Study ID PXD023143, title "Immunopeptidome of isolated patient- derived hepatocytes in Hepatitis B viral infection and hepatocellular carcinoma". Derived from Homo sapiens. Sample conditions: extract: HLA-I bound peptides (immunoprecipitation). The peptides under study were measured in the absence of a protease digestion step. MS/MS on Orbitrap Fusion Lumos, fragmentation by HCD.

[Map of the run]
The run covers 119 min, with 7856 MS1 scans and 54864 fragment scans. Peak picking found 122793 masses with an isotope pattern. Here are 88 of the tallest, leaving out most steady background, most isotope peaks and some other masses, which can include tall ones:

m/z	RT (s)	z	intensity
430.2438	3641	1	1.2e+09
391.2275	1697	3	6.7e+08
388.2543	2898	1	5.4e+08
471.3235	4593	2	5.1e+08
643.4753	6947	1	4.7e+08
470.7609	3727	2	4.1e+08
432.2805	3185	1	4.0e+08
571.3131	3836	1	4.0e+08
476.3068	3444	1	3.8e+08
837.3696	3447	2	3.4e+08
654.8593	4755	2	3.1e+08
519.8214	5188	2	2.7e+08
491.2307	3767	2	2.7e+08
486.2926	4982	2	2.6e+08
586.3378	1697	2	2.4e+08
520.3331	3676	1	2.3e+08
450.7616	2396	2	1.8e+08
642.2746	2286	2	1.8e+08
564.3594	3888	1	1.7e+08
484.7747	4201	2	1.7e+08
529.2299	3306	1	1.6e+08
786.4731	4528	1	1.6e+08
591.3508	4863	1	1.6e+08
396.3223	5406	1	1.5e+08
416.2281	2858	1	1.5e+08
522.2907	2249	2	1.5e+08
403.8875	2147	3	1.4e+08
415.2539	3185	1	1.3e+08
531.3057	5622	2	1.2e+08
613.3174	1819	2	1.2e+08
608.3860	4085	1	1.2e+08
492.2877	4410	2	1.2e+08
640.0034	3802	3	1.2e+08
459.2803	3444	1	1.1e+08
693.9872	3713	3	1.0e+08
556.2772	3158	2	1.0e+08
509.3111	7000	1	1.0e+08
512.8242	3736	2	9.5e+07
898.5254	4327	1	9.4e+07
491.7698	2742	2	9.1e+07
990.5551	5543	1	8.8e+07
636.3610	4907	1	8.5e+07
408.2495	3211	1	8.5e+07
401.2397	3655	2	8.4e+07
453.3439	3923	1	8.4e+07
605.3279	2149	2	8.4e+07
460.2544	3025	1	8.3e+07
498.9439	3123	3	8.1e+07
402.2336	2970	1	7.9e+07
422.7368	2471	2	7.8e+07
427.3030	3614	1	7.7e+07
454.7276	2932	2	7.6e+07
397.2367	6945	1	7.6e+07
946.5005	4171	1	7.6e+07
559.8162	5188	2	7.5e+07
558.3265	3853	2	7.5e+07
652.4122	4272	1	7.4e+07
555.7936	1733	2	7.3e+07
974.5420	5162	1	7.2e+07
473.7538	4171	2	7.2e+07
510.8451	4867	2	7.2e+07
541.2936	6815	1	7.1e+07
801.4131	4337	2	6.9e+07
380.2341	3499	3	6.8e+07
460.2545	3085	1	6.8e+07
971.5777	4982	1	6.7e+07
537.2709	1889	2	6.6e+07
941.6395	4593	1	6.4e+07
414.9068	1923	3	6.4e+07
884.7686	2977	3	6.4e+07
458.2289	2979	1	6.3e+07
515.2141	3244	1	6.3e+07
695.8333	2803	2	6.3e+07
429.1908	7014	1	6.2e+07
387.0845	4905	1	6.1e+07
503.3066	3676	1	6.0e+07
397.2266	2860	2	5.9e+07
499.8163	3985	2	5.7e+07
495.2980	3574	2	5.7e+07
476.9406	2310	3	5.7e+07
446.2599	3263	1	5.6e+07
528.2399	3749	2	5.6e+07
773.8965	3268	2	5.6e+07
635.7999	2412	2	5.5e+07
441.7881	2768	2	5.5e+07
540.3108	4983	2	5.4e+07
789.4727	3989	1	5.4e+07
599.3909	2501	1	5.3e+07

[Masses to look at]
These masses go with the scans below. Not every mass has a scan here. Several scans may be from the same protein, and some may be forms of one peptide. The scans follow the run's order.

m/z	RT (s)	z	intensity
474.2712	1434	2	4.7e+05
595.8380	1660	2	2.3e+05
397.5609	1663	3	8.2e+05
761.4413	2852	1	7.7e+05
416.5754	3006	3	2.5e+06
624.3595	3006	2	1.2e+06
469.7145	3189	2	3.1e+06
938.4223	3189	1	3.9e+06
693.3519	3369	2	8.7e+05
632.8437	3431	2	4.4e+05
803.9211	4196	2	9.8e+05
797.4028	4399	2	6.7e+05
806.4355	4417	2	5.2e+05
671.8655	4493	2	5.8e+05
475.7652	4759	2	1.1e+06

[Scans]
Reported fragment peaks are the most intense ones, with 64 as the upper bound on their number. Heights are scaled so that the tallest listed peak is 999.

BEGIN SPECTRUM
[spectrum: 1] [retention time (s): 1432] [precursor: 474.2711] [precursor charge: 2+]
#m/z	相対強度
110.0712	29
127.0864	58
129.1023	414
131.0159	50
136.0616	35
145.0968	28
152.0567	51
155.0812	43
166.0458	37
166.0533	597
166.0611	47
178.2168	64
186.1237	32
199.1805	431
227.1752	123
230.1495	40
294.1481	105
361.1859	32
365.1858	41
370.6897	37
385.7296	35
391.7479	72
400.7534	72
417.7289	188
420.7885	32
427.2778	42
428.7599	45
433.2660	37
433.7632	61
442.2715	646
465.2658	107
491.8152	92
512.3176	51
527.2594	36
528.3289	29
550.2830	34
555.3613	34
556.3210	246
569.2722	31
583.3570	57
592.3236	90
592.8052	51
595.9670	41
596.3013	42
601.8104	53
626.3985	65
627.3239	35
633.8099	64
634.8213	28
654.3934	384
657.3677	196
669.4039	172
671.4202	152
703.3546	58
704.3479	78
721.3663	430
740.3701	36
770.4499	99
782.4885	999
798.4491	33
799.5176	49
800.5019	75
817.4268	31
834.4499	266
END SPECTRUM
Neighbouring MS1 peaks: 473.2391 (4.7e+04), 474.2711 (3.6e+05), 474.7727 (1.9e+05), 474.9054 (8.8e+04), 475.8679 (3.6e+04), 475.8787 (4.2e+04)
Peak assignments: b7 782.4885; precursor-CH4SO²⁺ 442.2715; y1 166.0533; a2 199.1805; y6 721.3663; b6 654.3934; y7 834.4499; y6-CH4SO 657.3677; y7²⁺ 417.7289; b2 227.1752; precursor-H2O²⁺ 465.2658; y2 294.1481; y7-CH4SO 770.4499; y5 592.3236; b7²⁺ 391.7479; a6 626.3985; y6-H2O 703.3546; b5 583.3570; b4 512.3176; int(RAAK) 427.2778; y3 365.1858; y2-CH4SO 230.1495; y7-CH4SO²⁺ 385.7296; a5 555.3613; y6²⁺ 361.1859; y7-NH3 817.4268; y5-CH4SO 528.3289
Top hit: LLERAAKM(+15.99), 99%
Protein: ATP synthase F(1) complex subunit alpha, mitochondrial (ATP5F1A, P25705)

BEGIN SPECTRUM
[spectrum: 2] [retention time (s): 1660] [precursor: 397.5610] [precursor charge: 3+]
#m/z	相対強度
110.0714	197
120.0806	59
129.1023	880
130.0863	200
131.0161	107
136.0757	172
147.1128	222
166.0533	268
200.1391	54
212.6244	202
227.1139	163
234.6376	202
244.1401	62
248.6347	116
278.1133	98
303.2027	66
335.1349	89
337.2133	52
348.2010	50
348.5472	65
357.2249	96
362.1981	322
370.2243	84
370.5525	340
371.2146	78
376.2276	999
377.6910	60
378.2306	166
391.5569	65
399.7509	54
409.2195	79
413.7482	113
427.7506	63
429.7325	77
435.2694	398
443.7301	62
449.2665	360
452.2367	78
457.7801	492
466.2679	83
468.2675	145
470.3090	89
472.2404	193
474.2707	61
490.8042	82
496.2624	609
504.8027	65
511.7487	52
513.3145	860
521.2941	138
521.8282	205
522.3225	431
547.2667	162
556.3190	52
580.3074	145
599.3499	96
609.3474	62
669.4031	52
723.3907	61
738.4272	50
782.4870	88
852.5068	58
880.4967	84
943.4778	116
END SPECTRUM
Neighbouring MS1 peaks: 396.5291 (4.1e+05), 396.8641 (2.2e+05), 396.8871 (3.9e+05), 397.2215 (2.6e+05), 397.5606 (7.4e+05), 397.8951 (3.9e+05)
Relative to scan 1, the neutral mass is about 243.13 Da heavier. Shared peaks include scan 1's y1. Moved by the same mass, divided by the ion's charge: that scan's b2 to 470.3090 (b4 here), b7²⁺ to 513.3145 (b9²⁺ here).
Peak assignments: precursor-CH4SO³⁺ 376.2276; b9²⁺ 513.3145; b8²⁺ 449.2665; y1 166.0533; b6²⁺ 378.2306; b2-NH3 227.1139; b7²⁺ 413.7482; b3 357.2249; b5 599.3499; b4 470.3090; b8-NH3 880.4967; y7-NH3²⁺ 409.2195; precursor-H2O³⁺ 391.5569; b9-NH3²⁺ 504.8027; b2 244.1401; y8²⁺ 474.2707; b6-NH3 738.4272
Top hit: SRLLERAAKM(+15.99), 99%
Protein: ATP synthase F(1) complex subunit alpha, mitochondrial (ATP5F1A, P25705)
Probably co-isolated: TRTHINYGVK/3 at m/z 396.89, with y1 147.1128; y3 303.2027; y4 466.2679; b4 496.2624; y5 580.3074; b5 609.3474; b6 723.3907; b8 943.4778

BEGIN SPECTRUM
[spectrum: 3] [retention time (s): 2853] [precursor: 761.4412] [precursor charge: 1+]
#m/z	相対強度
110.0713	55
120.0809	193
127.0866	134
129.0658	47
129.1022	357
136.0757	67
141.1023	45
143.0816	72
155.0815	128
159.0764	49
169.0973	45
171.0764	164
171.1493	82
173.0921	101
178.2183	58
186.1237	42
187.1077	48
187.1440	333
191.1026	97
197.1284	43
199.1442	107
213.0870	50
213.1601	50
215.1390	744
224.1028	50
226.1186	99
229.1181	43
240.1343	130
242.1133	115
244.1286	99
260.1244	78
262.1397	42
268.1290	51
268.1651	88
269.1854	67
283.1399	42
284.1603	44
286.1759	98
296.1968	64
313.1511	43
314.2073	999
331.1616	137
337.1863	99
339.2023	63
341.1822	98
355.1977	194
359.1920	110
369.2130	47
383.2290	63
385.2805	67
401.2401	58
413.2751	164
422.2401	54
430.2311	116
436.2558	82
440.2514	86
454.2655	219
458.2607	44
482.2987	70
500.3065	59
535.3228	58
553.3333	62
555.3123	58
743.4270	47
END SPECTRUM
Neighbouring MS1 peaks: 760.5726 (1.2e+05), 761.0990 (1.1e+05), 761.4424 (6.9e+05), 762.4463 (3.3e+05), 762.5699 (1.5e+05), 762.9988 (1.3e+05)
Peak assignments: b3 314.2073; b2 215.1390; a2 187.1440; b4 413.2751; y4-H2O 331.1616; y5-H2O 430.2311; int(SAT-H2O) 242.1133; int(VSAT) 359.1920; y2-H2O 173.0921; y3-H2O 244.1286; int(VVS) 286.1759; y2 191.1026; int(VVS-H2O) 268.1651; int(SAT) 260.1244; b5-H2O 482.2987; a4 385.2805; b6-H2O 553.3333; b5 500.3065; precursor-H2O 743.4270; y3 262.1397
Top hit: TIVVSATA, 98%
Protein: ATP synthase F(1) complex subunit alpha, mitochondrial (ATP5F1A, P25705)

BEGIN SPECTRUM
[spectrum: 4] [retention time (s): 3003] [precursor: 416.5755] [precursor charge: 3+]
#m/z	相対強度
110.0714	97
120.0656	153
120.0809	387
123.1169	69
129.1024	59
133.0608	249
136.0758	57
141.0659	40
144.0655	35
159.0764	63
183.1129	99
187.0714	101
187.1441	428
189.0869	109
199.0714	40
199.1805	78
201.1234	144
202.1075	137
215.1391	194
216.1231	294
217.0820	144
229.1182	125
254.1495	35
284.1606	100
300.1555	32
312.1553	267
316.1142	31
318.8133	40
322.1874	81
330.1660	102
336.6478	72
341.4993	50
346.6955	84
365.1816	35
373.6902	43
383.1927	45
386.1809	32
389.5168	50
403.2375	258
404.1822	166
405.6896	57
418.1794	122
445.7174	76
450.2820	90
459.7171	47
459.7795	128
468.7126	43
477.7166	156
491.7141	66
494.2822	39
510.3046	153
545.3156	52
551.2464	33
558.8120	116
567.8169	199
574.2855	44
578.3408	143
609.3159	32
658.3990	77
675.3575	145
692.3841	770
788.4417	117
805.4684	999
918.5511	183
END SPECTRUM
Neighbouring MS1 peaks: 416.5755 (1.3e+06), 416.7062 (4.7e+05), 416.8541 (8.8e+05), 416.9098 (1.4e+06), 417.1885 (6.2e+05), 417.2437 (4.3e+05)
Peak assignments: y6 805.4684; y5 692.3841; int(TI-CO) 187.1441; immonium F 120.0809; b3-H2O 312.1553; y6²⁺ 403.2375; y9²⁺ 567.8169; int(TI) 215.1391; y7 918.5511; y8²⁺ 510.3046; y5-NH3 675.3575; int(DT) 217.0820; a2 201.1234; y4 578.3408; y7²⁺ 459.7795; b2 229.1182; y6-NH3 788.4417; y9-H2O²⁺ 558.8120; int(DT-CO) 189.0869; b3 330.1660; y3 450.2820; y5²⁺ 346.6955; y2 322.1874; int(DT-H2O) 199.0714
Top hit: IDTIINQKRF, 99%
Protein: ATP synthase F(1) complex subunit alpha, mitochondrial (ATP5F1A, P25705)

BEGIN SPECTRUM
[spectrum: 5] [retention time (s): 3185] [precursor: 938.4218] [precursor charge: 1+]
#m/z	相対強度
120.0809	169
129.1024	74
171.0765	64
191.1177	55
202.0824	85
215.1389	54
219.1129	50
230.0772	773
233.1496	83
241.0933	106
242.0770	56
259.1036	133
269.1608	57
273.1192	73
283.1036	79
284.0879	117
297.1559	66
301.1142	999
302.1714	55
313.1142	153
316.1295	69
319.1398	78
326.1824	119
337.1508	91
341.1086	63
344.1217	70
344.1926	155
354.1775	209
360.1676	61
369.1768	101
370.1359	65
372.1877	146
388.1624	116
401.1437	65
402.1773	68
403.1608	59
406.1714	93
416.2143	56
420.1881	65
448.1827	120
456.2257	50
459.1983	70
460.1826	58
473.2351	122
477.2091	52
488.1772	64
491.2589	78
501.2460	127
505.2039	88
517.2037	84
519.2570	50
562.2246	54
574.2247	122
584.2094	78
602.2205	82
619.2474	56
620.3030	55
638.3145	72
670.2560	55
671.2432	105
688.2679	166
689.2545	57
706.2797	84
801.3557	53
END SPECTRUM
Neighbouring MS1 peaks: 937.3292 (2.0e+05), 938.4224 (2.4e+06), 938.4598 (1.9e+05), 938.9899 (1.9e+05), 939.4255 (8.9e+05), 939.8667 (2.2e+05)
Peak assignments: b3 301.1142; b2 230.0772; immonium F 120.0809; b8-H2O 688.2679; int(GGGS) 259.1036; y6-H2O 473.2351; b4 448.1827; b5 505.2039; a2 202.0824; b8 706.2797; y2 233.1496; b7-NH3 602.2205; int(FGGG) 319.1398; a3 273.1192; y7 638.3145; a4 420.1881; b5-NH3 488.1772; b8-NH3 689.2545; y5-H2O 416.2143; b7 619.2474; y7-H2O 620.3030; y3-H2O 302.1714; int(AF-CO) 191.1177; y2-H2O 215.1389; b6 562.2246; b9-H2O 801.3557; a5 477.2091; int(AF) 219.1129
Top hit: NDAFGGGSLT, 99%
Protein: ATP synthase F(1) complex subunit alpha, mitochondrial (ATP5F1A, P25705)

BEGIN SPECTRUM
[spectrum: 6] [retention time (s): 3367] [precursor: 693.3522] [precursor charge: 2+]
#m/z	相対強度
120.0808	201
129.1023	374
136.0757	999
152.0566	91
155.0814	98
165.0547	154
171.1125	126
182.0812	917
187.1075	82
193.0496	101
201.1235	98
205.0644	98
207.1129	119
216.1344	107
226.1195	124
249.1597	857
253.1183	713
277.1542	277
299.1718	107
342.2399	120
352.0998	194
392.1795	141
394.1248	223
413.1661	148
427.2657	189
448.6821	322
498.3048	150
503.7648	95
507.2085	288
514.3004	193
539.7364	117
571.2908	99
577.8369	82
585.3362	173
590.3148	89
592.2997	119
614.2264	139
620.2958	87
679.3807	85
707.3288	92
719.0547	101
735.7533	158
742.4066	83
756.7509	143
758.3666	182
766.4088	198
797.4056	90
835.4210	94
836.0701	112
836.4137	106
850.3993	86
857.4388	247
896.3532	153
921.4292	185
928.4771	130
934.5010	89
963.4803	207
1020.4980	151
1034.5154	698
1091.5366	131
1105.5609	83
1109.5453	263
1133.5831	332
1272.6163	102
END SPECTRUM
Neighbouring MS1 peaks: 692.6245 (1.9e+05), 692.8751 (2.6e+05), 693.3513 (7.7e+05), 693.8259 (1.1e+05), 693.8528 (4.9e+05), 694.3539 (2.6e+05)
Peak assignments: immonium Y 136.0757; y1 182.0812; a2 249.1597; y2 253.1183; b9 1034.5154; b10 1133.5831; b4 507.2085; b2 277.1542; y10 1109.5453; int(YDD) 394.1248; b8 963.4803; y7 766.4088; int(KQAV) 427.2657; b3 392.1795; y10-H2O 1091.5366; int(AV) 171.1125; a5 592.2997; int(QAV) 299.1718; int(SK) 216.1344; y11 1272.6163; int(LS) 201.1235; b7 835.4210; b6 707.3288; b5 620.2958; y6 679.3807
Top hit: IYDDLSKQAVAY, 99%
Protein: ATP synthase F(1) complex subunit alpha, mitochondrial (ATP5F1A, P25705)

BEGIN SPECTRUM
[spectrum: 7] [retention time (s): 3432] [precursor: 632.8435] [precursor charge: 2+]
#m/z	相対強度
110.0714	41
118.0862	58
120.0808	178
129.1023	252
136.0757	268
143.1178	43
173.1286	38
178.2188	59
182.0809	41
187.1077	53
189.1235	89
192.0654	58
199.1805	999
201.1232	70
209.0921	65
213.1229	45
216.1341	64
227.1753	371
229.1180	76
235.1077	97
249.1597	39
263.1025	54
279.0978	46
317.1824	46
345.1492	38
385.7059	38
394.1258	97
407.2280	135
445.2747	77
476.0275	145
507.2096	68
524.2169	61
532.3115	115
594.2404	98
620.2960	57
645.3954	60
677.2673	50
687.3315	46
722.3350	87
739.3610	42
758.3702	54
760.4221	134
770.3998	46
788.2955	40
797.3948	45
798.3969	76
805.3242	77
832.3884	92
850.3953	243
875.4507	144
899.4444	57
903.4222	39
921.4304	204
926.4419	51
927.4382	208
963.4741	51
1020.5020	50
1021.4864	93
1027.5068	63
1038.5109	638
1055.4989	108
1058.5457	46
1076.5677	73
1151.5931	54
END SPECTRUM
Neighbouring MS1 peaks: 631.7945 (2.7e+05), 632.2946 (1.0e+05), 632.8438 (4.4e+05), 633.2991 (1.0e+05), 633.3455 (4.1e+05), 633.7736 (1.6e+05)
Peak assignments: a2 199.1805; y9 1038.5109; b2 227.1753; immonium Y 136.0757; y8 875.4507; y7 760.4221; y5 532.3115; int(YDD) 394.1258; y9-NH3 1021.4864; y2 189.1235; y4 445.2747; int(DL) 229.1180; b9 1076.5677; int(LS) 201.1232; int(IYDD) 507.2096; int(SK) 216.1341; y6 645.3954; y1 118.0862; b5 620.2960; y10 1151.5931; y9-H2O 1020.5020; b9-H2O 1058.5457; y3 317.1824; int(YD) 279.0978; int(LS-CO) 173.1286
Top hit: IIYDDLSKQAV, 99%
Protein: ATP synthase F(1) complex subunit alpha, mitochondrial (ATP5F1A, P25705)

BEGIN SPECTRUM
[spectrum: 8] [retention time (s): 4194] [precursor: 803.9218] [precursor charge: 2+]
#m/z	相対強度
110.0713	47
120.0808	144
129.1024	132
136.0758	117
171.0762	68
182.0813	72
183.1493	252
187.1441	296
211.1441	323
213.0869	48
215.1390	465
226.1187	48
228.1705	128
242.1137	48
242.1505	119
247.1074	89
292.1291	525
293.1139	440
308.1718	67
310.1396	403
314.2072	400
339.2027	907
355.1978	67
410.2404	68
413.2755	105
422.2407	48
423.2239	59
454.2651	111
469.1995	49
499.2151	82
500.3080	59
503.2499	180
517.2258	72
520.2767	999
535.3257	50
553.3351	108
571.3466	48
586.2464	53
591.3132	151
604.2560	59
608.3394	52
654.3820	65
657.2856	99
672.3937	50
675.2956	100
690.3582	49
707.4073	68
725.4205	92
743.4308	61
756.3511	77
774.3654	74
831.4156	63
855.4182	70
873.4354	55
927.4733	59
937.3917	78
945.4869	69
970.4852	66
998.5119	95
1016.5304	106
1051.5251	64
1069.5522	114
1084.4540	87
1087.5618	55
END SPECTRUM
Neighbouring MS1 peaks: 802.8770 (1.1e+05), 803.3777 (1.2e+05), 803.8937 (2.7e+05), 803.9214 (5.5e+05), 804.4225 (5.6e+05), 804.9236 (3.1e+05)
Compared with scan 3, this peptide measures about 845.40 Da heavier. Recurring here: that scan's b2, b3, b4 and b5.
Peak assignments: y4 520.2767; int(PLQ) 339.2027; y2-H2O 292.1291; b2 215.1390; y2-NH3 293.1139; y2 310.1396; b3 314.2072; int(PL) 211.1441; a2 187.1441; int(PL-CO) 183.1493; y4-NH3 503.2499; y5 591.3132; int(LQ) 242.1505; immonium Y 136.0758; b12-H2O 1069.5522; b6-H2O 553.3351; b11 1016.5304; b4 413.2755; b11-H2O 998.5119; b8-H2O 725.4205; y1 182.0813; b10 945.4869; int(APLQ) 410.2404; b7-H2O 654.3820; b8 743.4308; y3 423.2239; b5 500.3080; b10-H2O 927.4733; b12 1087.5618; b7 672.3937; b6 571.3466
Top hit: TIVVSATASDAAPLQY, 99%
Protein: ATP synthase F(1) complex subunit alpha, mitochondrial (ATP5F1A, P25705)

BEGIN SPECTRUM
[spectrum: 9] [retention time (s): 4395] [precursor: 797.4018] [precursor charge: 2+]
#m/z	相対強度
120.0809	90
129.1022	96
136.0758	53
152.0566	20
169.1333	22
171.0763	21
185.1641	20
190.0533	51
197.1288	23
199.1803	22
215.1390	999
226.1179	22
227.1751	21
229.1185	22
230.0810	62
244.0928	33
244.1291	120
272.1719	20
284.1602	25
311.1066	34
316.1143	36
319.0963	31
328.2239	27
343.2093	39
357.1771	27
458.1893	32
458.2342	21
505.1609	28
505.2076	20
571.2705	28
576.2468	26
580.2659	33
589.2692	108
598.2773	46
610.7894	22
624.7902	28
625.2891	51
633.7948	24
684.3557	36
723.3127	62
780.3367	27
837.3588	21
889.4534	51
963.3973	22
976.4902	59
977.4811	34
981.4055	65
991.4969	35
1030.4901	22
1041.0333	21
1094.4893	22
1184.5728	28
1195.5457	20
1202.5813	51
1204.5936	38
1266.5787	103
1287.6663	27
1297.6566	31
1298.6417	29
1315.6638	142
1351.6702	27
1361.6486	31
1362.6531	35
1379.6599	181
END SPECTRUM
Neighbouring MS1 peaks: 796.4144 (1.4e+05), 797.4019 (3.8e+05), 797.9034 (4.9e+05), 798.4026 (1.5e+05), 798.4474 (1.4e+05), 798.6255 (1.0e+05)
Peak assignments: y2 215.1390; b14 1379.6599; b14-CH4SO 1315.6638; b12-H2O²⁺ 589.2692; b13 1266.5787; immonium F 120.0809; b10 981.4055; b6 723.3127; b13-NH3²⁺ 625.2891; b13-CH4SO 1202.5813; b12²⁺ 598.2773; b14-NH3 1362.6531; b14-H2O 1361.6486; b13-H2O²⁺ 624.7902; a14 1351.6702; y3 328.2239; b7 780.3367; b5 576.2468; b13²⁺ 633.7948; y2-H2O 197.1288; b11 1094.4893; b11-CH4SO 1030.4901; b10-H2O 963.3973; b8 837.3588; b12 1195.5457; b4 505.2076
Top hit: KM(+15.99)NDAFGGGSLTALPV, 99%
Protein: ATP synthase F(1) complex subunit alpha, mitochondrial (ATP5F1A, P25705)

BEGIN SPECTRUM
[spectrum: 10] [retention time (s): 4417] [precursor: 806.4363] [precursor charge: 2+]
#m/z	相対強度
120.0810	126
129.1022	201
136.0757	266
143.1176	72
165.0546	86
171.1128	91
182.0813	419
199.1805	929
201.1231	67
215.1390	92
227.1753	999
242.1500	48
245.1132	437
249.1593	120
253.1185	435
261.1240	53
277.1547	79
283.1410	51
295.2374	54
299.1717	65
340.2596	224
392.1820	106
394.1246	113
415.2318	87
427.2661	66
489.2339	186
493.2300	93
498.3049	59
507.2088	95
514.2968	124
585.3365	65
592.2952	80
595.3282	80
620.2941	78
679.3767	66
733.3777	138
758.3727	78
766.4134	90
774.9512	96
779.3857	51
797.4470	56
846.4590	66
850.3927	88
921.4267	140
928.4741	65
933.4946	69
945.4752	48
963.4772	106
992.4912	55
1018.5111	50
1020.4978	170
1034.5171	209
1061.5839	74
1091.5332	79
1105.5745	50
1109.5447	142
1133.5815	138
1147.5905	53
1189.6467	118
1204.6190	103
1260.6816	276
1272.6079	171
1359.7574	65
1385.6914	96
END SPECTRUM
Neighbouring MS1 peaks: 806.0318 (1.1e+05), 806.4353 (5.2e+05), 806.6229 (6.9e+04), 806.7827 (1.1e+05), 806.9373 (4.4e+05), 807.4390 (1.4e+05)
Compared with scan 6, this peptide measures about 226.17 Da heavier. Shared peaks include that scan's y1, y2, y6, y7, y10 and y11. Shifted by that mass: scan 6's b4 to 733.3777 (b6 here), b5 to 846.4590 (b7 here), b6 to 933.4946 (b8 here), b7 to 1061.5839 (b9 here), b8 to 1189.6467 (b10 here).
Peak assignments: b2 227.1753; a2 199.1805; y2 253.1185; y1 182.0813; b11 1260.6816; immonium Y 136.0757; b3 340.2596; y11 1272.6079; y10 1109.5447; b6 733.3777; int(IY-CO) 249.1593; b10 1189.6467; int(YDD) 394.1246; int(IYD) 392.1820; y12 1385.6914; int(IYDD) 507.2088; int(AV) 171.1128; y7 766.4134; int(SKQA) 415.2318; b10²⁺ 595.3282; y10-H2O 1091.5332; int(IY) 277.1547; b9 1061.5839; int(AV-CO) 143.1176; b8 933.4946; int(LS) 201.1231; int(KQAV) 427.2661; y6 679.3767; b7 846.4590; int(QAV) 299.1717; b12 1359.7574; int(AVA) 242.1500
Top hit: LIIYDDLSKQAVAY, 99%
Protein: ATP synthase F(1) complex subunit alpha, mitochondrial (ATP5F1A, P25705)

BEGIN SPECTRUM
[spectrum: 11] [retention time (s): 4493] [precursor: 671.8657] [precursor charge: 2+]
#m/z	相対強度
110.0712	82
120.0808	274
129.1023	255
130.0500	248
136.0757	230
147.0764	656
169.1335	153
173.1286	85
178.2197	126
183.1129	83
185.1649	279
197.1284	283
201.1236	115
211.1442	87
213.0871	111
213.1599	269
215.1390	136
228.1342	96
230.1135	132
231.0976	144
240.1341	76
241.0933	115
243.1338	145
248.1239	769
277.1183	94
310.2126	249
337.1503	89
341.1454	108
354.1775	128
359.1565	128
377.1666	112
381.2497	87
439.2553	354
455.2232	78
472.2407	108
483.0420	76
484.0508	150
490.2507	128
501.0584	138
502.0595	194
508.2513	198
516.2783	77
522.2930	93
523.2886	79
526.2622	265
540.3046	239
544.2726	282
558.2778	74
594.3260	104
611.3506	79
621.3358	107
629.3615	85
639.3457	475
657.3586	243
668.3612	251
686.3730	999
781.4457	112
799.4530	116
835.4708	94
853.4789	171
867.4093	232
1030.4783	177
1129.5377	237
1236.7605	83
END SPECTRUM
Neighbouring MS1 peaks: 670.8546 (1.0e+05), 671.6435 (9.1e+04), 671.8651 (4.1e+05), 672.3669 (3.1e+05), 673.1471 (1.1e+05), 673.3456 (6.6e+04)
Peak assignments: y6 686.3730; y2 248.1239; y1 147.0764; b8-H2O 639.3457; int(PVIE) 439.2553; int(PV) 197.1284; b7 544.2726; int(VI-CO) 185.1649; int(VI) 213.1599; b7-H2O 526.2622; y6-H2O 668.3612; int(LPV) 310.2126; y1-NH3 130.0500; b8 657.3586; int(PVIET) 540.3046; b10 853.4789; int(PV-CO) 169.1335; int(IE) 243.1338; y2-NH3 231.0976; int(LT) 215.1390; y2-H2O 230.1135; b5-H2O 354.1775; y3-H2O 359.1565; y4 490.2507; y7 799.4530; b4-H2O 241.0933; int(SL) 201.1236; y7-H2O 781.4457; y3 377.1666; y4-H2O 472.2407; b10-H2O 835.4708; int(LP) 211.1442; int(ALPV) 381.2497; a8 629.3615; int(SL-CO) 173.1286; int(SL-H2O) 183.1129; b6-H2O 455.2232; a7 516.2783
Top hit: GGGSLTALPVIETQ, 90%
Protein: ATP synthase F(1) complex subunit alpha, mitochondrial (ATP5F1A, P25705)

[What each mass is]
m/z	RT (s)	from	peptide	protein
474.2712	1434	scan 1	LLERAAKM(+15.99)	ATP5F1A
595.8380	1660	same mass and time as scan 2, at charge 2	SRLLERAAKM(+15.99)	ATP5F1A
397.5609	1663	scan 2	SRLLERAAKM(+15.99)	ATP5F1A
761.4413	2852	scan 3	TIVVSATA	ATP5F1A
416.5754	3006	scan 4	IDTIINQKRF	ATP5F1A
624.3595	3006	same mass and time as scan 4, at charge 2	IDTIINQKRF	ATP5F1A
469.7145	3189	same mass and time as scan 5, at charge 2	NDAFGGGSLT	ATP5F1A
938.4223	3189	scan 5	NDAFGGGSLT	ATP5F1A
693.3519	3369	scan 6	IYDDLSKQAVAY	ATP5F1A
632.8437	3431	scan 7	IIYDDLSKQAV	ATP5F1A
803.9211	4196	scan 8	TIVVSATASDAAPLQY	ATP5F1A
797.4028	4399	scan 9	KM(+15.99)NDAFGGGSLTALPV	ATP5F1A
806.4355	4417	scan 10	LIIYDDLSKQAVAY	ATP5F1A
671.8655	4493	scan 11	GGGSLTALPVIETQ	ATP5F1A
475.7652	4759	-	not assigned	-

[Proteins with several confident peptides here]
- Scans 1, 2, 3, 4, 5, 6, 7, 8, 9, 10 and 11: 11 peptides of ATP synthase F(1) complex subunit alpha, mitochondrial (ATP5F1A, P25705). These scans cover residues 223-232, 272-287, 308-321 and 346-373 of its 553 residues.